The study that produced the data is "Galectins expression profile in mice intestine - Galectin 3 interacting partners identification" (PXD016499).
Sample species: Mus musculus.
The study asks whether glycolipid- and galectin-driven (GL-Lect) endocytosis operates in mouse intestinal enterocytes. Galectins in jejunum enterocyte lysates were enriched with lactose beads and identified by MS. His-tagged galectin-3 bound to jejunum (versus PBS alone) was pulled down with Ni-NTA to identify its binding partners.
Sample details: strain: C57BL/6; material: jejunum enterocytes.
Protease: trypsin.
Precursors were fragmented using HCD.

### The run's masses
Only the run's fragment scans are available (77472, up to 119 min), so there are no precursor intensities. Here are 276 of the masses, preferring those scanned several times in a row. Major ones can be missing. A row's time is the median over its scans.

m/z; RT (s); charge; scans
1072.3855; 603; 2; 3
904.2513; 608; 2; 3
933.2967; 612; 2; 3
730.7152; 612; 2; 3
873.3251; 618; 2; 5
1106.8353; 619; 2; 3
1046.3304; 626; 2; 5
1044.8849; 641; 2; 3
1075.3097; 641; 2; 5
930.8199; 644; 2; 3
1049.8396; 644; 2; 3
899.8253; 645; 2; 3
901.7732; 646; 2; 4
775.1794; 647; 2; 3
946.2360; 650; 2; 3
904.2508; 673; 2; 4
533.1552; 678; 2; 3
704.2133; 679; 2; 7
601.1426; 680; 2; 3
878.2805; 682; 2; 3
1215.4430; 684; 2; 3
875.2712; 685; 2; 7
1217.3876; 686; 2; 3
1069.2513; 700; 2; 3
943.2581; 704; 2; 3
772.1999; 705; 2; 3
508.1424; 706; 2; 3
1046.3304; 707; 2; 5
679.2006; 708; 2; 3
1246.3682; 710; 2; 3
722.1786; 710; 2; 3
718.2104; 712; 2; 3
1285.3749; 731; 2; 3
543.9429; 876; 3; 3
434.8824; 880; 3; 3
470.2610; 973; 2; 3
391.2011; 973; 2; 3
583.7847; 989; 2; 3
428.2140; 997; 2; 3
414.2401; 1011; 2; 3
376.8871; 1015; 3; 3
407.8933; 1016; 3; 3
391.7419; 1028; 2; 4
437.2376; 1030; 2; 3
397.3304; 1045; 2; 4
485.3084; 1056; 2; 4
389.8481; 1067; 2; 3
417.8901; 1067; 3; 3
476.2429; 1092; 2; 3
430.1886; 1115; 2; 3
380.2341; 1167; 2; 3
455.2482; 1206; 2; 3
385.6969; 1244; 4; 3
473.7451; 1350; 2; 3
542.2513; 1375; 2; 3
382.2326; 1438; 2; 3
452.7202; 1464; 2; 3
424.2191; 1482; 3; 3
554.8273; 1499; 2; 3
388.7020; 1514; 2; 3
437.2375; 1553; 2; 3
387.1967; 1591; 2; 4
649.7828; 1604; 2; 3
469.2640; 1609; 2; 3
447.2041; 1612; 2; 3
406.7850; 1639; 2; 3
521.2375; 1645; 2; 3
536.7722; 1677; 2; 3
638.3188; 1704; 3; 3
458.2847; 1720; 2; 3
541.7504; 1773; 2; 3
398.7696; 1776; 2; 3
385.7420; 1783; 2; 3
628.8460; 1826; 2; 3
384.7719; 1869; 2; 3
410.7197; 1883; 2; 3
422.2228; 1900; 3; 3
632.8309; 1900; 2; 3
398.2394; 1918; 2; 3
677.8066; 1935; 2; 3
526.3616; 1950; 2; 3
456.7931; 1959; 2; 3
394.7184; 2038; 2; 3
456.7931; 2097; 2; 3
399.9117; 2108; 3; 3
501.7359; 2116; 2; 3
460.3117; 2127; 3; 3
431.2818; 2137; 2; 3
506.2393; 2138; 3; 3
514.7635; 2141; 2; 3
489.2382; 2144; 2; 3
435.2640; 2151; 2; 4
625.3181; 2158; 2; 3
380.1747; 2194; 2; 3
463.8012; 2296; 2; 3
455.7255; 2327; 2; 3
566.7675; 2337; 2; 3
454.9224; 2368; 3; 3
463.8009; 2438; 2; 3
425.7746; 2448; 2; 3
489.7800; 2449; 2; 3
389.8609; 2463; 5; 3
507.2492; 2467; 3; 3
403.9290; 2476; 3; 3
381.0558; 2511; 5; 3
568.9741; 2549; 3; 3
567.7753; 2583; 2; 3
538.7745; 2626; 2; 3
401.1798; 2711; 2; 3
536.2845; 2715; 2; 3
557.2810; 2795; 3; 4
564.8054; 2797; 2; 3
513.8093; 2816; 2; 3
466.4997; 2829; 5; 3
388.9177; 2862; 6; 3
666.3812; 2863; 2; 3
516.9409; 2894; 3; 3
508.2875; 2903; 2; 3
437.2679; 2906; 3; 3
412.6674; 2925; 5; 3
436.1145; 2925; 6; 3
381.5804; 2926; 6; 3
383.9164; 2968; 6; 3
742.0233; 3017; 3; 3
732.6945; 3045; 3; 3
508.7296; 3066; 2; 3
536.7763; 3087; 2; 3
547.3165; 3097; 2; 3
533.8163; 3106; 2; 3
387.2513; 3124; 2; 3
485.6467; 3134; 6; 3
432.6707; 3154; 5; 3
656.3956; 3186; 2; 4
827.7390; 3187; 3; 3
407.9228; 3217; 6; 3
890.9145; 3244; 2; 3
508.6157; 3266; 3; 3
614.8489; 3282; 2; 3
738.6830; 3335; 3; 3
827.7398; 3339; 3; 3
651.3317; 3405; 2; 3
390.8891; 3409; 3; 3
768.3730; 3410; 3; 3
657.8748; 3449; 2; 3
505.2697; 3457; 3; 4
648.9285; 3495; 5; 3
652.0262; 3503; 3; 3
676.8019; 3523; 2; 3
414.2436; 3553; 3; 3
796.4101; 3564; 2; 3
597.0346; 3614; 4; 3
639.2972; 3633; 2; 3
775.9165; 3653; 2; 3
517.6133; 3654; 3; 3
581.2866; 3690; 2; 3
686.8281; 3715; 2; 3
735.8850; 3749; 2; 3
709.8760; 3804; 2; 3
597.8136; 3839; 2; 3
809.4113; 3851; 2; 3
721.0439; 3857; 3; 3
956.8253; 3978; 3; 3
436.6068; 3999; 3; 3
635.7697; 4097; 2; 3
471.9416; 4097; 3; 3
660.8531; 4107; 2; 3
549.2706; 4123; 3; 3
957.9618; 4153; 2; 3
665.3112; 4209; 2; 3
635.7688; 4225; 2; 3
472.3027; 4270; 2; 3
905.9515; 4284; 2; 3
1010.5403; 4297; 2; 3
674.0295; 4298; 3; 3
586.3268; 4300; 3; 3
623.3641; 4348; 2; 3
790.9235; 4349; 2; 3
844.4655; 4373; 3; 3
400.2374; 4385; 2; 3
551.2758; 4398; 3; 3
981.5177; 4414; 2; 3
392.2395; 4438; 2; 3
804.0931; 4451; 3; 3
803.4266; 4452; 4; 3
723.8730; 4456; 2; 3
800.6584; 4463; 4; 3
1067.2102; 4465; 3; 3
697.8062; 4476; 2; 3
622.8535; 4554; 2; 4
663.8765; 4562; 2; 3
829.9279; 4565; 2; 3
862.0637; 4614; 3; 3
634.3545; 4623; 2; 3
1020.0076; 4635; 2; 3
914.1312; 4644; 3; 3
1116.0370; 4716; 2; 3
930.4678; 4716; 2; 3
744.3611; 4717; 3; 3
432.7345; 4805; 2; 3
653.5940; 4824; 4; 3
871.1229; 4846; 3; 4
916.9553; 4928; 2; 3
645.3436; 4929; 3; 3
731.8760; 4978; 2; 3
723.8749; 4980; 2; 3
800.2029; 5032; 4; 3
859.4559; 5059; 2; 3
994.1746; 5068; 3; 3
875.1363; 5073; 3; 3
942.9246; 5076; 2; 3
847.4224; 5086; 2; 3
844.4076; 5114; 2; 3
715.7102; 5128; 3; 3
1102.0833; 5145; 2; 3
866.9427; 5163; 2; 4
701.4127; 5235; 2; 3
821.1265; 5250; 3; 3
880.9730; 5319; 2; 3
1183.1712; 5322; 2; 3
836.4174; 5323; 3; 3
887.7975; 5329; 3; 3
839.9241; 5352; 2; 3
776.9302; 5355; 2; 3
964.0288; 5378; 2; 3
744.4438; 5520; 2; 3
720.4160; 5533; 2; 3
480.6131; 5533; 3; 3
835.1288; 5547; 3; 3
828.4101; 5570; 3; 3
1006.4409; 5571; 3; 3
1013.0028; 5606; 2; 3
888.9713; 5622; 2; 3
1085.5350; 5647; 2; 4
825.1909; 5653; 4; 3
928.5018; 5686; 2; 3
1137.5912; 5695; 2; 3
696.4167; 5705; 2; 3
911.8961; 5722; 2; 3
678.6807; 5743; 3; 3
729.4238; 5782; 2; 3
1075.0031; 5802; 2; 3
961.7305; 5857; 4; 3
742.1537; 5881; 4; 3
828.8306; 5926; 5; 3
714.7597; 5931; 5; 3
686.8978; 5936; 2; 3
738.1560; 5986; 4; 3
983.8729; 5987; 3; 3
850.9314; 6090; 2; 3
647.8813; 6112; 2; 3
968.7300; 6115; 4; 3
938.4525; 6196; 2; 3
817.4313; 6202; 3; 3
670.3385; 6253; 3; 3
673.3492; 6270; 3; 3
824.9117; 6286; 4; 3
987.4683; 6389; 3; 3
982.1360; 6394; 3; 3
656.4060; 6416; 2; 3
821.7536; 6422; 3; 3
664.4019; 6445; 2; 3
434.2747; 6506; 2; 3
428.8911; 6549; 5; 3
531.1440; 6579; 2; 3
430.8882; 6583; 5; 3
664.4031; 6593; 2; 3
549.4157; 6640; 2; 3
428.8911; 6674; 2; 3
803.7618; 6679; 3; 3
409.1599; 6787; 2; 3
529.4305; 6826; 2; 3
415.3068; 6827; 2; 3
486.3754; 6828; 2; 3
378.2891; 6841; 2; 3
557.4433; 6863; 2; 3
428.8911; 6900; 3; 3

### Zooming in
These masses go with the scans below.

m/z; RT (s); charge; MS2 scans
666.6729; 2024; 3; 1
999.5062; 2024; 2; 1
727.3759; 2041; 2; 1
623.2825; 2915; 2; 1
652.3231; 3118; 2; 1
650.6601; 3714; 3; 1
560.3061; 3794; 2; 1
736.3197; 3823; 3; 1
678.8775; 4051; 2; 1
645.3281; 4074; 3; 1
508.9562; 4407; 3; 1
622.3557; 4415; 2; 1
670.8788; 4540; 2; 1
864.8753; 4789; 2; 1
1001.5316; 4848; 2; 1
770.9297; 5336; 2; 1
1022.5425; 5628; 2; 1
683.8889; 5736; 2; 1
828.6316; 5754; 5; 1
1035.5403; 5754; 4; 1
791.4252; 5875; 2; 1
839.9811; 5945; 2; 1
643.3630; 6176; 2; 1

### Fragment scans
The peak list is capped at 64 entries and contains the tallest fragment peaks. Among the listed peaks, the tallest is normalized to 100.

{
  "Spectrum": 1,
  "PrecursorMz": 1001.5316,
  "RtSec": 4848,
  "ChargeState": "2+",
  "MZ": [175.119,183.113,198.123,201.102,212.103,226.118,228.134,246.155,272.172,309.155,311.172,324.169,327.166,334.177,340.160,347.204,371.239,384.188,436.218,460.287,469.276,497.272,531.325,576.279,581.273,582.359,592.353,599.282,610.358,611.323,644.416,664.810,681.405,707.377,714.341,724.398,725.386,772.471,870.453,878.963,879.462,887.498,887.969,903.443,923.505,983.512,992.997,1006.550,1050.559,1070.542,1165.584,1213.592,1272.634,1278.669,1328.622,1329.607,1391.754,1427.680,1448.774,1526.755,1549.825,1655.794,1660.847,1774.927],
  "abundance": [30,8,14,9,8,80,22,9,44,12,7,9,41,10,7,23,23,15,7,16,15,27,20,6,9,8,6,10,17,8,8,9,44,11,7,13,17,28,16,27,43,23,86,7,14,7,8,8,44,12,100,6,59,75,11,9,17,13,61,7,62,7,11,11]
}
Marked peaks:
| m/z | ion |
|---|---|
| 175.119 | y1 |
| 198.123 | internal PQ-CO |
| 212.103 | internal NP |
| 226.118 | internal PQ |
| 228.134 | b2 |
| 246.155 | y2 |
| 309.155 | internal PQT-H2O |
| 327.166 | internal PQT |
| 340.160 | internal NPQ |
| 347.204 | y3 |
| 384.188 | internal PQTG |
| 436.218 | b4-NH3 |
| 460.287 | y4 |
| 497.272 | internal PQTGL |
| 531.325 | y5 |
| 610.358 | internal PQTGLI |
| 707.377 | b7-NH3 |
| 724.398 | b7 |
| 772.471 | y7 |
| 878.963 | y16-H2O++ |
| 879.462 | y16-NH3++ |
| 887.498 | y8 |
| 887.969 | y16++ |
| 1050.559 | y9 |
| 1165.584 | y10 |
| 1278.669 | y11 |
| 1391.754 | y12 |
| 1448.774 | y13 |
| 1549.825 | y14 |
| 1660.847 | y15-NH3 |
| 1774.927 | y16 |
Matches:
#1 LNPQTGLIDYDQLALTAR (confidence 99%)
Likely also present: AVYLGELSHDQDVVEYIM[+15.9949]NQPNVVPR (3+, m/z 1001.16): y2 272.172, b3 334.177, y3 371.239, y6 681.405, y8 923.505, y9 1070.542, b11 1213.592, b13 1427.680, b14 1526.755, b15 1655.794

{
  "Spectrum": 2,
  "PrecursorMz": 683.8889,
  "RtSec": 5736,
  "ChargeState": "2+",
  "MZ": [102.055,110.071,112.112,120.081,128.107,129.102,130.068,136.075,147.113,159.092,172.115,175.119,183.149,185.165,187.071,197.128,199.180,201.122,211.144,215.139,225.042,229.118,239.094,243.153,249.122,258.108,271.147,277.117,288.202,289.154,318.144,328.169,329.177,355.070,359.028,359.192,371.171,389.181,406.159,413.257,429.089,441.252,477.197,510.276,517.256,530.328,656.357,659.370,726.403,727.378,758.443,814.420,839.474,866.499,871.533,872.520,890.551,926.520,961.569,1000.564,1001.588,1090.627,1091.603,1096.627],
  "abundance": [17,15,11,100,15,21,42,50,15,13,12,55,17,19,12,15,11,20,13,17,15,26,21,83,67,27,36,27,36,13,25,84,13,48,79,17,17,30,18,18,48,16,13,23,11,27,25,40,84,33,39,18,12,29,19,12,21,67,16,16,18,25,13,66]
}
Marked peaks:
| m/z | ion |
|---|---|
| 110.071 | imm. H |
| 112.112 | a1 |
| 120.081 | imm. F |
| 175.119 | y1 |
| 243.153 | a2 |
| 271.147 | b2 |
| 328.169 | b3 |
| 413.257 | a4 |
| 441.252 | b4 |
| 510.276 | b5-H2O |
| 726.403 | y6 |
| 926.520 | y8 |
| 1096.627 | y10 |
Matches:
#1 [+26.0157]-IMGISLPLFHGR (confidence 75%)

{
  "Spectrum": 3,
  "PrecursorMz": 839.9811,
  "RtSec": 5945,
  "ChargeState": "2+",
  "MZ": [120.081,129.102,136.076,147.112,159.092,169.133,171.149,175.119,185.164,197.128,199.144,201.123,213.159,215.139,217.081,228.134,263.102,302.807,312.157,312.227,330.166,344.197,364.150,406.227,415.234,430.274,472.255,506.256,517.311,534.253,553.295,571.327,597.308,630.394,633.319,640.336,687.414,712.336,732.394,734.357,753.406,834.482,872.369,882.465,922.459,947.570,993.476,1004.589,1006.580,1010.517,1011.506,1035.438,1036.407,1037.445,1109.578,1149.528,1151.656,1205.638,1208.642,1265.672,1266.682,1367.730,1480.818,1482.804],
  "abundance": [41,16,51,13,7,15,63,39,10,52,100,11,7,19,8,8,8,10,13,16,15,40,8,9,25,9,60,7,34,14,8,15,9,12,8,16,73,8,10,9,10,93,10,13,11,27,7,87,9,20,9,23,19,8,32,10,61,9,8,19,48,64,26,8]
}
Marked peaks:
| m/z | ion |
|---|---|
| 120.081 | imm. F |
| 171.149 | a2 |
| 175.119 | y1 |
| 185.164 | internal VI-CO |
| 197.128 | internal IT-H2O |
| 199.144 | b2 |
| 201.123 | internal IS |
| 213.159 | internal VI |
| 215.139 | internal IT |
| 217.081 | internal TD |
| 263.102 | internal DF |
| 312.157 | internal ITD-H2O |
| 312.227 | b3 |
| 330.166 | internal ITD |
| 364.150 | internal TDF |
| 430.274 | y4 |
| 517.311 | y5 |
| 630.394 | y6 |
| 687.414 | y7 |
| 732.394 | b7 |
| 834.482 | y8 |
| 947.570 | y9 |
| 1004.589 | y10 |
| 1151.656 | y11 |
| 1266.682 | y12 |
| 1367.730 | y13 |
| 1480.818 | y14 |
Matches:
#1 VVITDFGLFGISGVVR (confidence 99%)

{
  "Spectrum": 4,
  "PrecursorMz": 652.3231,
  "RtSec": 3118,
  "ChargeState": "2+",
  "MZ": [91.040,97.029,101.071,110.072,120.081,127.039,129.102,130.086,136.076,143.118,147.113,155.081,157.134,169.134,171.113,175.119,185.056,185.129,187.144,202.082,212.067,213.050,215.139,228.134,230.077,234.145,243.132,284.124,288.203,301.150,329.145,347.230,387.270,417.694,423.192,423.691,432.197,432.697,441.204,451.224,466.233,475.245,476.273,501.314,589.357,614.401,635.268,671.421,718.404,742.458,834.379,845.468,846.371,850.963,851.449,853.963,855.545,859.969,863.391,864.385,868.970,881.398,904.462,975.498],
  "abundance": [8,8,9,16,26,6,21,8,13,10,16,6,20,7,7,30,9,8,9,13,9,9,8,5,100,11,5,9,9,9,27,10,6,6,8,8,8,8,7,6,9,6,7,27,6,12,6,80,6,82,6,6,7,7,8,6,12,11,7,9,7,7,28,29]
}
Marked peaks:
| m/z | ion |
|---|---|
| 129.102 | y1-H2O |
| 130.086 | y1-NH3 |
| 147.113 | y1 |
| 202.082 | a2 |
| 212.067 | b2-H2O |
| 213.050 | b2-NH3 |
| 228.134 | internal VAG |
| 230.077 | b2 |
| 234.145 | y2 |
| 301.150 | a3 |
| 329.145 | b3 |
| 347.230 | y3 |
| 476.273 | y4 |
| 589.357 | y5 |
| 718.404 | y6 |
| 904.462 | y8 |
| 975.498 | y9 |
Matches:
#1 DNVAGEELELSK (confidence 99%)

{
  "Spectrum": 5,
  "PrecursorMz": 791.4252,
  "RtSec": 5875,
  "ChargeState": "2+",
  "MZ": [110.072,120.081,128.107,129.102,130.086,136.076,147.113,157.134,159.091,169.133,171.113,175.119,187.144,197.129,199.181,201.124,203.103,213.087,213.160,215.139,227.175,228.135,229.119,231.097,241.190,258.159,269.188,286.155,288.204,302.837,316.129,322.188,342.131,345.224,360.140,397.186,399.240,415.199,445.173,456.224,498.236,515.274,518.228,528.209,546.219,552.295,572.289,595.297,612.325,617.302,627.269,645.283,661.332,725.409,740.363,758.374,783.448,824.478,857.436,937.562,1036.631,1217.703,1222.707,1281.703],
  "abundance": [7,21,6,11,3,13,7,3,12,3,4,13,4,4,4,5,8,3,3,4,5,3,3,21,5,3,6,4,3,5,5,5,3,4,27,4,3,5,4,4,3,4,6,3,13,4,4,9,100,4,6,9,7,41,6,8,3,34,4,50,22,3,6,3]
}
Marked peaks:
| m/z | ion |
|---|---|
| 159.091 | imm. W |
| 175.119 | y1 |
| 203.103 | a2 |
| 213.087 | b2-H2O |
| 213.160 | internal VL |
| 231.097 | b2 |
| 258.159 | internal WV-CO |
| 286.155 | internal WV |
| 316.129 | internal EW |
| 342.131 | b3-H2O |
| 360.140 | b3 |
| 397.186 | internal EWV-H2O |
| 399.240 | internal WVL |
| 415.199 | internal EWV |
| 445.173 | internal EEW |
| 515.274 | y4 |
| 528.209 | b4-H2O |
| 546.219 | b4 |
| 595.297 | y5-NH3 |
| 612.325 | y5 |
| 645.283 | b5 |
| 725.409 | y6 |
| 740.363 | b6-H2O |
| 758.374 | b6 |
| 824.478 | y7 |
| 857.436 | b7 |
| 937.562 | y8 |
| 1036.631 | y9 |
| 1222.707 | y10 |
Matches:
#1 TEEWVLVLPPWGR (confidence 99%)

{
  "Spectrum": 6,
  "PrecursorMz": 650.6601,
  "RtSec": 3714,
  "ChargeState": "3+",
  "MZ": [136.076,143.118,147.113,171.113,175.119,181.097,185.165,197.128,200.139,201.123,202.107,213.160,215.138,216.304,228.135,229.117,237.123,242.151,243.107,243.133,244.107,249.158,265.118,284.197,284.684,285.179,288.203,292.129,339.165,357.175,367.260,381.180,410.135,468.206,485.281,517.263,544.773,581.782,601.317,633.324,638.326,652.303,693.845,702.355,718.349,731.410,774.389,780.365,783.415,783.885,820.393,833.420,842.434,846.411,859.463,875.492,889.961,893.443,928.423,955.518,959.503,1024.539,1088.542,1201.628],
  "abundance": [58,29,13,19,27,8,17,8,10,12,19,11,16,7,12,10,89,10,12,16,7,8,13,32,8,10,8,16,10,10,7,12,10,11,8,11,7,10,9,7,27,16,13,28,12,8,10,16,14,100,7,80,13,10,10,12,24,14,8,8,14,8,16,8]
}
Marked peaks:
| m/z | ion |
|---|---|
| 136.076 | imm. Y |
| 147.113 | y1 |
| 237.123 | a2 |
| 265.118 | b2 |
| 339.165 | internal NLE-H2O |
| 357.175 | internal NLE |
| 381.180 | y3 |
| 544.773 | y9++ |
| 601.317 | y10++ |
| 718.349 | y6 |
| 820.393 | b14-NH3++ |
| 846.411 | y7 |
| 959.503 | y8 |
| 1024.539 | y9-CH4SO |
| 1088.542 | y9 |
| 1201.628 | y10 |
Matches:
#1 TYQNLEIELQSHLSM[+15.9949]K (confidence 99%)

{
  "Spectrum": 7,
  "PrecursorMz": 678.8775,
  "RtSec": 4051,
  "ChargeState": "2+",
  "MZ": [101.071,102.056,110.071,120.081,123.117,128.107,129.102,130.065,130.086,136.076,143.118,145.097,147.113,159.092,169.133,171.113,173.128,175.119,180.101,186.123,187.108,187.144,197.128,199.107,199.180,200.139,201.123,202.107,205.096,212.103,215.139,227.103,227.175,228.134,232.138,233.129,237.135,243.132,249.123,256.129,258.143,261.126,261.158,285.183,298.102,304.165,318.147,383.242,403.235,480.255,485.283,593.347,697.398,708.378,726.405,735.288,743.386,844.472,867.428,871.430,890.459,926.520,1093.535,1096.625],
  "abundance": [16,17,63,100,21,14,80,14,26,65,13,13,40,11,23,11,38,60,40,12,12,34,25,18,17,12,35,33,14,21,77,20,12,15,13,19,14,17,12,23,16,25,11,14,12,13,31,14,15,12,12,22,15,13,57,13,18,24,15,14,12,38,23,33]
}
Marked peaks:
| m/z | ion |
|---|---|
| 110.071 | imm. H |
| 120.081 | imm. F |
| 175.119 | y1 |
| 197.128 | b2-CH4SO |
| 232.138 | y2 |
| 233.129 | a2 |
| 258.143 | internal GIS |
| 261.126 | b2 |
| 318.147 | b3 |
| 726.405 | y6 |
| 926.520 | y8 |
| 1096.625 | y10 |
Matches:
#1 IM[+15.9949]GISLPLFHGR (confidence 99%)

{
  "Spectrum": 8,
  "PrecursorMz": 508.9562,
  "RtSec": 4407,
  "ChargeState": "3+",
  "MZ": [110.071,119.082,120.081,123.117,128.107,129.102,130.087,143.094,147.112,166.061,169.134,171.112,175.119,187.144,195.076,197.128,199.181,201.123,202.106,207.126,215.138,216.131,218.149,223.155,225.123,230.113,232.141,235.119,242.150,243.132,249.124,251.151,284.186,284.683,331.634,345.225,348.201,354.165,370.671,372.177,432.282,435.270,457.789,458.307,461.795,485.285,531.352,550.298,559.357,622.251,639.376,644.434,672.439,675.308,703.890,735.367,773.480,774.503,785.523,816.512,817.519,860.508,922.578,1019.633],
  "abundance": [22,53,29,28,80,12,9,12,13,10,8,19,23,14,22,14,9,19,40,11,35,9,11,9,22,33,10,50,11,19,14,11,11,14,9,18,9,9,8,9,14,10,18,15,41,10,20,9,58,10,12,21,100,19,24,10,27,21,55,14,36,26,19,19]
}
Marked peaks:
| m/z | ion |
|---|---|
| 110.071 | imm. H |
| 120.081 | imm. F |
| 175.119 | y1 |
| 230.113 | b2 |
| 232.141 | y2 |
| 345.225 | y3 |
| 348.201 | internal PHI |
| 370.671 | b6++ |
| 458.307 | y4 |
| 461.795 | y8++ |
| 559.357 | y5 |
| 639.376 | y11-H2O++ |
| 672.439 | y6 |
| 703.890 | y12-NH3++ |
| 785.523 | y7 |
| 922.578 | y8 |
| 1019.633 | y9 |
Matches:
#1 TQEFPHILTLIGR (confidence 99%)

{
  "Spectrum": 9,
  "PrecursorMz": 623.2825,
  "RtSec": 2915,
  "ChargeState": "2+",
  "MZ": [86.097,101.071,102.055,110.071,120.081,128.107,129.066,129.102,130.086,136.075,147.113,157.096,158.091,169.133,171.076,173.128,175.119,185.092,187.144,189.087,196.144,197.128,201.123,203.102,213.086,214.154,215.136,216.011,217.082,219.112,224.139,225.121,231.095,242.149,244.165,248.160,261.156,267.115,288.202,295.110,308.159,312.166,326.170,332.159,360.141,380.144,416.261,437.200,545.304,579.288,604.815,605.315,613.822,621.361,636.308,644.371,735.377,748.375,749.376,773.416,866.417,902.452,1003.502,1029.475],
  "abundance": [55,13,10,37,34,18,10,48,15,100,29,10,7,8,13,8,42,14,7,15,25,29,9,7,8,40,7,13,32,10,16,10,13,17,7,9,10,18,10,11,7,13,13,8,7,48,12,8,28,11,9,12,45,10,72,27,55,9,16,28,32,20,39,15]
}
Marked peaks:
| m/z | ion |
|---|---|
| 136.075 | imm. Y |
| 158.091 | y1-NH3 |
| 175.119 | y1 |
| 189.087 | a2 |
| 217.082 | b2 |
| 312.166 | y3-NH3 |
| 380.144 | b3 |
| 579.288 | y5 |
| 636.308 | y6 |
| 735.377 | y7 |
| 866.417 | y8 |
| 1029.475 | y9 |
Matches:
#1 TDYMVGSYGPR (confidence 99%)
Likely also present: QLTEEVEQLR (2+, m/z 622.83): b2 242.149, y2 288.202, y3 416.261, y4 545.304, y5 644.371, y6 773.416, y7 902.452, y8 1003.502

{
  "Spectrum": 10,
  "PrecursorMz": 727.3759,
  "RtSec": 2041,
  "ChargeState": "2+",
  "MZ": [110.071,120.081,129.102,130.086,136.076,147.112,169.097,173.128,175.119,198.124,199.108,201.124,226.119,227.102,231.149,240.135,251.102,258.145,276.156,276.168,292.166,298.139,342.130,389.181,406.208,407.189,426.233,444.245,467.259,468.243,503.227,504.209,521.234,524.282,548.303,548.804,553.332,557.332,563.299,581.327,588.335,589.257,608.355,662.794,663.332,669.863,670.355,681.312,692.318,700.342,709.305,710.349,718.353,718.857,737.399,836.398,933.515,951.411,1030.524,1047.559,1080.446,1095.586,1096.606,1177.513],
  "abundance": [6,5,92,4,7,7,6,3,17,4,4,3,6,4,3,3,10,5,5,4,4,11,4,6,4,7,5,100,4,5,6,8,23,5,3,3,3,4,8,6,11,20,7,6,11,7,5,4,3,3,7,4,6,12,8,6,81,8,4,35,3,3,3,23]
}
Marked peaks:
| m/z | ion |
|---|---|
| 120.081 | imm. F |
| 136.076 | imm. Y |
| 175.119 | y1 |
| 251.102 | a2 |
| 389.181 | b3-H2O |
| 406.208 | internal YKN |
| 407.189 | b3 |
| 467.259 | y8++ |
| 503.227 | b4-H2O |
| 504.209 | b4-NH3 |
| 521.234 | b4 |
| 524.282 | y9++ |
| 588.335 | y10++ |
| 608.355 | y5 |
| 669.863 | y11++ |
| 718.857 | prec-NH3++ |
| 737.399 | y6 |
| 933.515 | y8 |
| 1030.524 | y9-NH3 |
| 1047.559 | y9 |
Matches:
#1 DYKNPVEFTGKR (confidence 99%)

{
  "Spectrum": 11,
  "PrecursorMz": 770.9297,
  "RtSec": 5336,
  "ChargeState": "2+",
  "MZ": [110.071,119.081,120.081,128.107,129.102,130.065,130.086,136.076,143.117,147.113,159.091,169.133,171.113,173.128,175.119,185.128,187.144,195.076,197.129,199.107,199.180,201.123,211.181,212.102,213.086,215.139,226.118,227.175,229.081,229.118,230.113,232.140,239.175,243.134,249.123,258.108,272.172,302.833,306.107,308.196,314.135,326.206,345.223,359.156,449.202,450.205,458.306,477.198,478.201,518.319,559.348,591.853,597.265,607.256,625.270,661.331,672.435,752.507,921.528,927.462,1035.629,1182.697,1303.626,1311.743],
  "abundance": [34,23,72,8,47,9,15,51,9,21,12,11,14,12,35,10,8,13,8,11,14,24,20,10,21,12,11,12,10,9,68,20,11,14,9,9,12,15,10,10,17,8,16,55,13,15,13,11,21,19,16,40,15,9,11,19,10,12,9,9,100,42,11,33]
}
Against scan 8, this peptide measures about 16.00 Da heavier. The peaks in common include that scan's b2, y1, y2, y3, y4 and y6. Shifted by that mass: scan 8's y9 to 1035.629.
Marked peaks:
| m/z | ion |
|---|---|
| 110.071 | imm. H |
| 120.081 | imm. F |
| 143.117 | internal IG-CO |
| 171.113 | internal IG |
| 175.119 | y1 |
| 187.144 | internal LT-CO |
| 197.129 | internal LT-H2O |
| 199.180 | internal IL-CO |
| 212.102 | b2-H2O |
| 213.086 | b2-NH3 |
| 215.139 | internal LT |
| 227.175 | internal IL |
| 230.113 | b2 |
| 232.140 | y2 |
| 258.108 | internal QE |
| 345.223 | y3 |
| 359.156 | b3 |
| 458.306 | y4 |
| 518.319 | y9++ |
| 591.853 | y10++ |
| 672.435 | y6 |
| 1035.629 | y9 |
| 1182.697 | y10 |
| 1311.743 | y11 |
Matches:
#1 TQEFPH[+15.9949]ILTLIGR (confidence 60%)
#2 TQEFP[+15.9949]HILTLIGR (confidence 15%)
Same sequence; the site is what is uncertain.

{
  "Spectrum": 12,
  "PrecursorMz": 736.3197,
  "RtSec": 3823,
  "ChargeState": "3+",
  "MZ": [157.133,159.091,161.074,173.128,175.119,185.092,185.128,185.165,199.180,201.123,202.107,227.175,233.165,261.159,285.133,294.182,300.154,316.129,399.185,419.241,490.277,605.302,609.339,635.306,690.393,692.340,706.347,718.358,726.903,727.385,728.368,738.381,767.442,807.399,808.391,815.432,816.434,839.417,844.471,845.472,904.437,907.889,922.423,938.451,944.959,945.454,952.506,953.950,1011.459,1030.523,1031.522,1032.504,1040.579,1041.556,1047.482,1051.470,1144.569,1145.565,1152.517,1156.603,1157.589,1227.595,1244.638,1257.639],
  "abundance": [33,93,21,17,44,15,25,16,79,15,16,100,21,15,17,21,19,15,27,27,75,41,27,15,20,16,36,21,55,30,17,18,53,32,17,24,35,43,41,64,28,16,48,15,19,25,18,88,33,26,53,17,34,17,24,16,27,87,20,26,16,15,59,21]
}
Marked peaks:
| m/z | ion |
|---|---|
| 159.091 | imm. W |
| 161.074 | a2 |
| 175.119 | y1 |
| 419.241 | y3 |
| 490.277 | y4 |
| 605.302 | y5 |
| 706.347 | y6 |
| 807.399 | y7 |
| 907.889 | y15-H2O++ |
| 922.423 | y8 |
| 1051.470 | y9 |
| 1152.517 | y10 |
Matches:
#1 GMWEEKFM[+15.9949]TEDTTDAPFR (confidence 70%)
#2 GM[+15.9949]WEEKFMTEDTTDAPFR (confidence 25%)
Same sequence; the site is what is uncertain.

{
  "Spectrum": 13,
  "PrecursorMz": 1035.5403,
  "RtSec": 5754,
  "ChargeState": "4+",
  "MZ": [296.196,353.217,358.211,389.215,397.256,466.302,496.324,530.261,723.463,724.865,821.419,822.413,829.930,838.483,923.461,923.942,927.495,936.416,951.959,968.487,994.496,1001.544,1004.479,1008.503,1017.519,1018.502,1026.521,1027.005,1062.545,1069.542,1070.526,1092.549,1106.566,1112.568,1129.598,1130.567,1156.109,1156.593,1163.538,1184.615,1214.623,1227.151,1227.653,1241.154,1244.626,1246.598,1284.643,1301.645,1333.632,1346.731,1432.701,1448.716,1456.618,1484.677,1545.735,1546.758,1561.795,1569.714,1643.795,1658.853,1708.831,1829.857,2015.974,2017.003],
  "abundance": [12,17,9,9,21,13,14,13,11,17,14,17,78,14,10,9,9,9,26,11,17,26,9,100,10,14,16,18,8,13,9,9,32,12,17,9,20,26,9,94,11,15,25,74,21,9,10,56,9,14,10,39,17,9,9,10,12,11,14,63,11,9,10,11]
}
Marked peaks:
| m/z | ion |
|---|---|
| 296.196 | internal PVV |
| 353.217 | internal PVVG |
| 358.211 | internal PLF |
| 397.256 | y3 |
| 466.302 | internal PVVGI |
| 496.324 | y4 |
| 530.261 | internal PLFGD |
| 723.463 | y6 |
| 724.865 | y12++ |
| 821.419 | y14-NH3++ |
| 829.930 | y14++ |
| 838.483 | y7 |
| 923.461 | b17++ |
| 951.959 | b18++ |
| 1001.544 | y8 |
| 1008.503 | b19++ |
| 1069.542 | b11 |
| 1106.566 | b21++ |
| 1112.568 | y9-NH3 |
| 1129.598 | y9 |
| 1156.109 | b22++ |
| 1184.615 | b23++ |
| 1241.154 | b24++ |
| 1244.626 | y10 |
| 1284.643 | y11-NH3 |
| 1301.645 | y11 |
| 1432.701 | b14 |
| 1448.716 | y12 |
| 1561.795 | y13 |
| 1658.853 | y14 |
| 1708.831 | b16 |
| 2015.974 | b19 |
Matches:
#1 AFITHGGTNGIYEAIYHGIPVVGIPLFGDQYDNIVHLK (confidence 99%)

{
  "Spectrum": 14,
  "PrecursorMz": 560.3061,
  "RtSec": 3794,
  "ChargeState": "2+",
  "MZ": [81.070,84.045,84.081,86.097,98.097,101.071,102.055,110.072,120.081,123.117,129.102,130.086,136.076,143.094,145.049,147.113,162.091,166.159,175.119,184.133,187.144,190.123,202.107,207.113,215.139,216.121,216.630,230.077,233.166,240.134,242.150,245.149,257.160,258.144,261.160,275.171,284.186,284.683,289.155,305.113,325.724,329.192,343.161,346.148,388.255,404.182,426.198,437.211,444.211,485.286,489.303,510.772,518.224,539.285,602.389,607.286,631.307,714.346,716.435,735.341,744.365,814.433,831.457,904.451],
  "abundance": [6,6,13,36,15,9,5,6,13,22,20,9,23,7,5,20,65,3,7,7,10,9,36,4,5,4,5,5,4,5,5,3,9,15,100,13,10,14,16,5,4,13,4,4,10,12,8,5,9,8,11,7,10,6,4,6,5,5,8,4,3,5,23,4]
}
Marked peaks:
| m/z | ion |
|---|---|
| 84.045 | imm. Q-NH3 |
| 84.081 | imm. K-NH3 |
| 86.097 | imm. L/I |
| 98.097 | a1 |
| 101.071 | imm. Q |
| 129.102 | y1-H2O |
| 130.086 | y1-NH3 |
| 136.076 | imm. Y |
| 147.113 | y1 |
| 187.144 | internal LT-CO |
| 215.139 | internal LT |
| 230.077 | internal DN |
| 242.150 | internal LQ |
| 257.160 | y2-H2O |
| 258.144 | y2-NH3 |
| 261.160 | a2 |
| 275.171 | y2 |
| 289.155 | b2 |
| 343.161 | internal DNL |
| 388.255 | y3 |
| 404.182 | b3 |
| 444.211 | internal DNLT |
| 489.303 | y4 |
| 518.224 | b4 |
| 602.389 | y5 |
| 631.307 | b5 |
| 714.346 | b6-H2O |
| 716.435 | y6 |
| 814.433 | y7-NH3 |
| 831.457 | y7 |
Matches:
#1 [+26.0157]-VYDNLTLQK (confidence 85%)

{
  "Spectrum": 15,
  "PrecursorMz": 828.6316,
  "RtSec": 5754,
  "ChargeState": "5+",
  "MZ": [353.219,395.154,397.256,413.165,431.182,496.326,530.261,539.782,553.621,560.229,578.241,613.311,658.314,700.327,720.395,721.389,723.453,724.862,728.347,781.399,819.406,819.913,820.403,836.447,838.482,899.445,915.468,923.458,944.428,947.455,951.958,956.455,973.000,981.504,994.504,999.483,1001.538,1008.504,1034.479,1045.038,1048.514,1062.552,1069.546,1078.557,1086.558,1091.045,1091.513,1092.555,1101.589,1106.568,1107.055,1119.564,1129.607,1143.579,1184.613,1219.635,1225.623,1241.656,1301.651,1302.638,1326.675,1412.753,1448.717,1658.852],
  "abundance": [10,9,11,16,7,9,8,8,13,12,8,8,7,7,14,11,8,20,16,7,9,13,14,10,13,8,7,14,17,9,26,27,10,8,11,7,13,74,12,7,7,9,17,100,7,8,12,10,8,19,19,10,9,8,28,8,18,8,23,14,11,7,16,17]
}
Same neutral mass as scan 13, in a different charge state and at about the same time. The peaks in common include that scan's y6, y7, y8, y9, y11, y12, y12++ and y14.
Marked peaks:
| m/z | ion |
|---|---|
| 353.219 | internal PVVG |
| 397.256 | y3 |
| 496.326 | y4 |
| 530.261 | internal PLFGD |
| 553.621 | y14+++ |
| 723.453 | y6 |
| 724.862 | y12++ |
| 781.399 | y13++ |
| 838.482 | y7 |
| 899.445 | b9 |
| 923.458 | b17++ |
| 951.958 | b18++ |
| 956.455 | b10 |
| 999.483 | b19-H2O++ |
| 1001.538 | y8 |
| 1008.504 | b19++ |
| 1048.514 | b20-NH3++ |
| 1069.546 | b11 |
| 1106.568 | b21++ |
| 1129.607 | y9 |
| 1184.613 | b23++ |
| 1301.651 | y11 |
| 1448.717 | y12 |
| 1658.852 | y14 |
Matches:
#1 AFITHGGTNGIYEAIYHGIPVVGIPLFGDQYDNIVHLK (confidence 90%)

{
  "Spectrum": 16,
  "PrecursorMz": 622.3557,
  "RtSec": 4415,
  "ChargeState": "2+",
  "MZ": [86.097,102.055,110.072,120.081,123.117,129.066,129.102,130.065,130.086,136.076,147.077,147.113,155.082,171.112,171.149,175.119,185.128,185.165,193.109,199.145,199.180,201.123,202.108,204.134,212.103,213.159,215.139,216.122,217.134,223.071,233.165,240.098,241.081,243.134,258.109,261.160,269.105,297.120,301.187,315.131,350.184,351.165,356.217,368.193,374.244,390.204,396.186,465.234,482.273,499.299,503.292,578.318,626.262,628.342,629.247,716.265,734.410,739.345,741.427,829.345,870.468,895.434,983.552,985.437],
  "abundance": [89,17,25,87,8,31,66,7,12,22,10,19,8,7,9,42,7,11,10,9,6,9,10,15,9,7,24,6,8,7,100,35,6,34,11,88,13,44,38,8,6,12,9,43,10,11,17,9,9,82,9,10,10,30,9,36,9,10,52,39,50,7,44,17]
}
Marked peaks:
| m/z | ion |
|---|---|
| 86.097 | imm. L/I |
| 102.055 | imm. E |
| 120.081 | imm. F |
| 175.119 | y1 |
| 215.139 | internal LE-CO |
| 233.165 | a2 |
| 243.134 | internal LE |
| 261.160 | b2 |
| 356.217 | internal LEL |
| 374.244 | b3 |
| 390.204 | internal FLE |
| 482.273 | y4-NH3 |
| 499.299 | y4 |
| 628.342 | y5 |
| 741.427 | y6 |
| 870.468 | y7 |
| 983.552 | y8 |
Matches:
#1 LFLELEPQVR (confidence 99%)

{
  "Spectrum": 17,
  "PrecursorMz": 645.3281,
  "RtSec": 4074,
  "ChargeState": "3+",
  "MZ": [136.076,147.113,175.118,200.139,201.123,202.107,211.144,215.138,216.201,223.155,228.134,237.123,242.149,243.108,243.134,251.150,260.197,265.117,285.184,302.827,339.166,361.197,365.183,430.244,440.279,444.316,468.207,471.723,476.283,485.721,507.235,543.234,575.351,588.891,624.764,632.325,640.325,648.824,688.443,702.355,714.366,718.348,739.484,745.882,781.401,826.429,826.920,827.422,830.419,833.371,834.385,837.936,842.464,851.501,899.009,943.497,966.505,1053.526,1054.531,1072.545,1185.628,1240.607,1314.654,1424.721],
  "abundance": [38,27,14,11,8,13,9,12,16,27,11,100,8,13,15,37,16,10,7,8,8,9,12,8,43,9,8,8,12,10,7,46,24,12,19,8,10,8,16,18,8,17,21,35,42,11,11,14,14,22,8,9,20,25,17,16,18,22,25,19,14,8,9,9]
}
Compared with scan 6, this peptide measures about 16.00 Da lighter. Recurring here: scan 6's b2 and y1. Shifted by that mass: scan 6's y3 to 365.183, y6 to 702.355, y7 to 830.419, y8 to 943.497, y9 to 1072.545.
Marked peaks:
| m/z | ion |
|---|---|
| 136.076 | imm. Y |
| 147.113 | y1 |
| 237.123 | a2 |
| 265.117 | b2 |
| 365.183 | y3 |
| 648.824 | y11-H2O++ |
| 702.355 | y6 |
| 826.429 | y14-H2O++ |
| 826.920 | y14-NH3++ |
| 827.422 | y14-NH3++ 13C |
| 830.419 | y7 |
| 943.497 | y8 |
| 1054.531 | y9-H2O |
| 1072.545 | y9 |
| 1185.628 | y10 |
| 1314.654 | y11 |
Matches:
#1 TYQNLEIELQSHLSMK (confidence 99%)

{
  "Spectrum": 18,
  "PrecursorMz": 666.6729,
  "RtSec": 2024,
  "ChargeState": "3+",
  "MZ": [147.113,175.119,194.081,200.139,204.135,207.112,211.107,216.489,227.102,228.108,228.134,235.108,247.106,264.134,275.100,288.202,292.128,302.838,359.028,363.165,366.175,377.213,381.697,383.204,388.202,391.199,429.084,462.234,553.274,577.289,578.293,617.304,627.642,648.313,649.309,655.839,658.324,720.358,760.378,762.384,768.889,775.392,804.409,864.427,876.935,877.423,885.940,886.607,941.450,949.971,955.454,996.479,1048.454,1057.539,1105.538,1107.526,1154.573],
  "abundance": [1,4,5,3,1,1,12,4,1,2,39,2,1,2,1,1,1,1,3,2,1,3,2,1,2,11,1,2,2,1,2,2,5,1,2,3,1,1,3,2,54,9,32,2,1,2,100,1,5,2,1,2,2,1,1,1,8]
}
Marked peaks:
| m/z | ion |
|---|---|
| 175.119 | y1 |
| 200.139 | a2 |
| 207.112 | internal YA-CO |
| 211.107 | b2-NH3 |
| 227.102 | internal PE |
| 228.134 | b2 |
| 235.108 | internal YA |
| 264.134 | internal QY-CO |
| 292.128 | internal QY |
| 363.165 | internal QYA |
| 377.213 | y3 |
| 383.204 | internal PER |
| 388.202 | y7++ |
| 391.199 | b3 |
| 462.234 | b4 |
| 577.289 | y5 |
| 578.293 | internal PGPQPT |
| 655.839 | y12++ |
| 720.358 | y13++ |
| 760.378 | y14-NH3++ |
| 768.889 | y14++ |
| 775.392 | y7 |
| 804.409 | y15++ |
| 876.935 | y16-H2O++ |
| 877.423 | y16-NH3++ |
| 885.940 | y16++ |
| 941.450 | y17-NH3++ |
| 949.971 | y17++ |
| 1154.573 | y11 |
Matches:
#1 VQYAPERPGPQPTAETTR (confidence 99%)

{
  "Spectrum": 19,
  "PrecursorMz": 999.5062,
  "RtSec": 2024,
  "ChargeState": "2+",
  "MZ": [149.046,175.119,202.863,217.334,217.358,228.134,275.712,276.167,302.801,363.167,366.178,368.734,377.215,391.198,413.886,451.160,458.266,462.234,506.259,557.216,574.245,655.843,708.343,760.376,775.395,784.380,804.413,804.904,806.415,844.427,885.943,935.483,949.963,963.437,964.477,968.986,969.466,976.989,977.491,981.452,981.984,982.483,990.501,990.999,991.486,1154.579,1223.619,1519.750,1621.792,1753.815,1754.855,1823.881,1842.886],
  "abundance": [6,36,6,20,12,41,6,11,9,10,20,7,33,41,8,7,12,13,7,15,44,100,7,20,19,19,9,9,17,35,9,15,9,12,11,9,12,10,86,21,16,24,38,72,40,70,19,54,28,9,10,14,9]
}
Same neutral mass as scan 18, in a different charge state and at about the same time. Shared peaks include scan 18's y1, y3, y7, y11, y12++, y15++, y16++ and y17++.
Marked peaks:
| m/z | ion |
|---|---|
| 175.119 | y1 |
| 228.134 | b2 |
| 276.167 | y2 |
| 363.167 | internal QYA |
| 377.215 | y3 |
| 391.198 | b3 |
| 462.234 | b4 |
| 506.259 | y4 |
| 655.843 | y12++ |
| 760.376 | y14-NH3++ |
| 775.395 | y7 |
| 804.413 | y15++ |
| 844.427 | b7 |
| 885.943 | y16++ |
| 949.963 | y17++ |
| 982.483 | y9-H2O |
| 990.501 | prec-H2O++ |
| 990.999 | prec-NH3++ |
| 1154.579 | y11 |
| 1223.619 | b11 |
| 1519.750 | y14-NH3 |
| 1621.792 | b15 |
| 1823.881 | b17 |
Matches:
#1 VQYAPERPGPQPTAETTR (confidence 99%)

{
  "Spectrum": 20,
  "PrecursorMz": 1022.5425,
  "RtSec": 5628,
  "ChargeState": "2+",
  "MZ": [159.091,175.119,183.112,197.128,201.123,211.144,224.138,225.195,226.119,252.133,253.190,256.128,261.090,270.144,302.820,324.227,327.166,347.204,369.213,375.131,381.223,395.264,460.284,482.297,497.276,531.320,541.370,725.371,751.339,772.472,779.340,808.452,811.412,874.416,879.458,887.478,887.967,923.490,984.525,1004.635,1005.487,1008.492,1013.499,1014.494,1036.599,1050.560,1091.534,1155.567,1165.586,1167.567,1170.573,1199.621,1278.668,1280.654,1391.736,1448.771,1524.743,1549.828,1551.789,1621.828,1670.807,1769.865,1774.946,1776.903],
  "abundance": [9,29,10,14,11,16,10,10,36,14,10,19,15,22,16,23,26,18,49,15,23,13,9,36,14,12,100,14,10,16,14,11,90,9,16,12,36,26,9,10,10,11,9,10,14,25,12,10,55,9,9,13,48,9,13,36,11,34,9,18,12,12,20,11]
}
Against scan 1, the neutral mass is about 42.02 Da heavier. The peaks in common include scan 1's y9, y10, y11, y12, y13, y14, y16 and y16++.
Marked peaks:
| m/z | ion |
|---|---|
| 175.119 | y1 |
| 252.133 | b2-H2O |
| 270.144 | b2 |
| 327.166 | internal PQT |
| 347.204 | y3 |
| 460.284 | y4 |
| 531.320 | y5 |
| 772.472 | y7 |
| 879.458 | y16-NH3++ |
| 887.478 | y8 |
| 887.967 | y16++ |
| 1050.560 | y9 |
| 1165.586 | y10 |
| 1278.668 | y11 |
| 1391.736 | y12 |
| 1448.771 | y13 |
| 1549.828 | y14 |
| 1774.946 | y16 |
Matches:
#1 [+42.0106]-LNPQTGLIDYDQLALTAR (confidence 75%)

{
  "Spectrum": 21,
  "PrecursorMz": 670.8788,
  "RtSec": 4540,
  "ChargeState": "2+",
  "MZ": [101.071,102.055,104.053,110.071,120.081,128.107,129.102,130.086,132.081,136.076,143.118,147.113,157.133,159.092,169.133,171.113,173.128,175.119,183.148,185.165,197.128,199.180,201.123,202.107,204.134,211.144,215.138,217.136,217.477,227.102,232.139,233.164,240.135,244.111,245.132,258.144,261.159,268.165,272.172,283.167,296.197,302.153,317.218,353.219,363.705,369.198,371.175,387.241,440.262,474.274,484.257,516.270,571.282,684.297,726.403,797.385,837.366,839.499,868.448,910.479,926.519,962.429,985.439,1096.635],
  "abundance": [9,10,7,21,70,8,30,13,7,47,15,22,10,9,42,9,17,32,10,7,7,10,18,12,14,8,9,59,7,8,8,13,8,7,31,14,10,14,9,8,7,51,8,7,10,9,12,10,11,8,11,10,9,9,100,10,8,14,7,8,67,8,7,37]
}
Against scan 7, the neutral mass is about 16.00 Da lighter. Recurring here: scan 7's y1, y2, y6, y8 and y10. Moved by the same mass: that scan's b2 to 245.132, b3 to 302.153.
Marked peaks:
| m/z | ion |
|---|---|
| 104.053 | imm. M |
| 110.071 | imm. H |
| 120.081 | imm. F |
| 143.118 | internal GI-CO |
| 171.113 | internal GI |
| 173.128 | internal IS-CO |
| 175.119 | y1 |
| 183.148 | internal LP-CO |
| 201.123 | internal IS |
| 211.144 | internal LP |
| 217.136 | a2 |
| 232.139 | y2 |
| 233.164 | internal LF-CO |
| 240.135 | internal GIS-H2O |
| 245.132 | b2 |
| 258.144 | internal GIS |
| 261.159 | internal LF |
| 302.153 | b3 |
| 363.705 | y6++ |
| 369.198 | y3 |
| 484.257 | b5-H2O |
| 516.270 | y4 |
| 726.403 | y6 |
| 926.519 | y8 |
| 1096.635 | y10 |
Matches:
#1 IMGISLPLFHGR (confidence 99%)

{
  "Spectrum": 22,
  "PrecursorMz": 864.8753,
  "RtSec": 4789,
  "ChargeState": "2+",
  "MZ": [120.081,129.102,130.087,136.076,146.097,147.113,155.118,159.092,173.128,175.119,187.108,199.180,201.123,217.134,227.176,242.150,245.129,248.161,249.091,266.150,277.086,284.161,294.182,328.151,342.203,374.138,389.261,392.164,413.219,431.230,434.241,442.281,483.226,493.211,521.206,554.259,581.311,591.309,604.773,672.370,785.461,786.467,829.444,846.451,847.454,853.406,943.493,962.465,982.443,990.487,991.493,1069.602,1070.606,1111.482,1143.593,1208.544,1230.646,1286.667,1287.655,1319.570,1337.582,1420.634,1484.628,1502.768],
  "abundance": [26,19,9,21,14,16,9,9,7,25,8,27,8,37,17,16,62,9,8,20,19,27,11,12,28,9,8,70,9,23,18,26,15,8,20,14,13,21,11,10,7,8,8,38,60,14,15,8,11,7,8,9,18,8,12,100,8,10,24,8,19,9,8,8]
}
Marked peaks:
| m/z | ion |
|---|---|
| 120.081 | imm. F |
| 146.097 | a1 |
| 175.119 | y1 |
| 217.134 | a2 |
| 245.129 | b2 |
| 374.138 | internal M[+15.9949]EP |
| 392.164 | b3 |
| 493.211 | a4 |
| 521.206 | b4 |
| 554.259 | b5-CH4SO |
| 591.309 | y5 |
| 604.773 | y10++ |
| 853.406 | y7 |
| 982.443 | y8 |
| 1111.482 | y9 |
| 1208.544 | y10 |
| 1319.570 | y11-H2O |
| 1337.582 | y11 |
| 1484.628 | y12 |
Matches:
#1 [+26.0157]-FAM[+15.9949]EPEEFDSDTLR (confidence 85%)

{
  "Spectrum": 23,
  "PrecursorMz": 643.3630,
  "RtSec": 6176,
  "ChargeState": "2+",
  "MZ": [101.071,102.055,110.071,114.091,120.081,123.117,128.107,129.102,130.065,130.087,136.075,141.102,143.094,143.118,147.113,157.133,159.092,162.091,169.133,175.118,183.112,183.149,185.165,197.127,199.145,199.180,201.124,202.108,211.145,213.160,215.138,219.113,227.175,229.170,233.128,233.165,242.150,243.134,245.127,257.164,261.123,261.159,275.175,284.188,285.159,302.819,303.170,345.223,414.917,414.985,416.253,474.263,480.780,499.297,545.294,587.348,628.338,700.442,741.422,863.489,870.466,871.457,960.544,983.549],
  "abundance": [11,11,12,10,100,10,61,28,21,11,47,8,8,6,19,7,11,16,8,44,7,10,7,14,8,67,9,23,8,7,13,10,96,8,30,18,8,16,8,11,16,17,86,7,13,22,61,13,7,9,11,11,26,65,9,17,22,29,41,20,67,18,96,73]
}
Against scan 16, this peptide measures about 42.01 Da heavier. Recurring here: scan 16's y1, y4, y5, y6, y7 and y8. Shifted by that mass: that scan's b2 to 303.170, b3 to 416.253.
Marked peaks:
| m/z | ion |
|---|---|
| 101.071 | imm. Q |
| 102.055 | imm. E |
| 120.081 | imm. F |
| 128.107 | a1 |
| 175.118 | y1 |
| 215.138 | internal LE-CO |
| 233.165 | internal FL-CO |
| 243.134 | internal LE |
| 261.159 | internal FL |
| 275.175 | a2 |
| 285.159 | b2-H2O |
| 303.170 | b2 |
| 416.253 | b3 |
| 499.297 | y4 |
| 545.294 | b4 |
| 628.338 | y5 |
| 741.422 | y6 |
| 870.466 | y7 |
| 983.549 | y8 |
Matches:
#1 [+42.0106]-LFLELEPQVR (confidence 75%)

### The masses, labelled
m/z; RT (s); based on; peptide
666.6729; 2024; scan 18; VQYAPERPGPQPTAETTR
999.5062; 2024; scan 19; VQYAPERPGPQPTAETTR
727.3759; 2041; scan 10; DYKNPVEFTGKR
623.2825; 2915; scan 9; TDYMVGSYGPR
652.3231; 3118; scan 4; DNVAGEELELSK
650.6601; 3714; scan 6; TYQNLEIELQSHLSM[+15.9949]K
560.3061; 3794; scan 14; [+26.0157]-VYDNLTLQK
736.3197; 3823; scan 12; GMWEEKFM[+15.9949]TEDTTDAPFR (site uncertain)
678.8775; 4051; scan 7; IM[+15.9949]GISLPLFHGR
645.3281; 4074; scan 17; TYQNLEIELQSHLSMK
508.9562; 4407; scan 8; TQEFPHILTLIGR
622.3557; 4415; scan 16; LFLELEPQVR
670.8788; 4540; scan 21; IMGISLPLFHGR
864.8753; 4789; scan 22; [+26.0157]-FAM[+15.9949]EPEEFDSDTLR
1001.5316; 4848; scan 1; LNPQTGLIDYDQLALTAR
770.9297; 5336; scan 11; TQEFPH[+15.9949]ILTLIGR (uncertain)
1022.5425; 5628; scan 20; [+42.0106]-LNPQTGLIDYDQLALTAR (uncertain)
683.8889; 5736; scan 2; [+26.0157]-IMGISLPLFHGR (uncertain)
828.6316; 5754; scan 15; AFITHGGTNGIYEAIYHGIPVVGIPLFGDQYDNIVHLK
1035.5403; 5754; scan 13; AFITHGGTNGIYEAIYHGIPVVGIPLFGDQYDNIVHLK
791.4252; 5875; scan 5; TEEWVLVLPPWGR
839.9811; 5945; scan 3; VVITDFGLFGISGVVR
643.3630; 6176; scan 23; [+42.0106]-LFLELEPQVR (uncertain)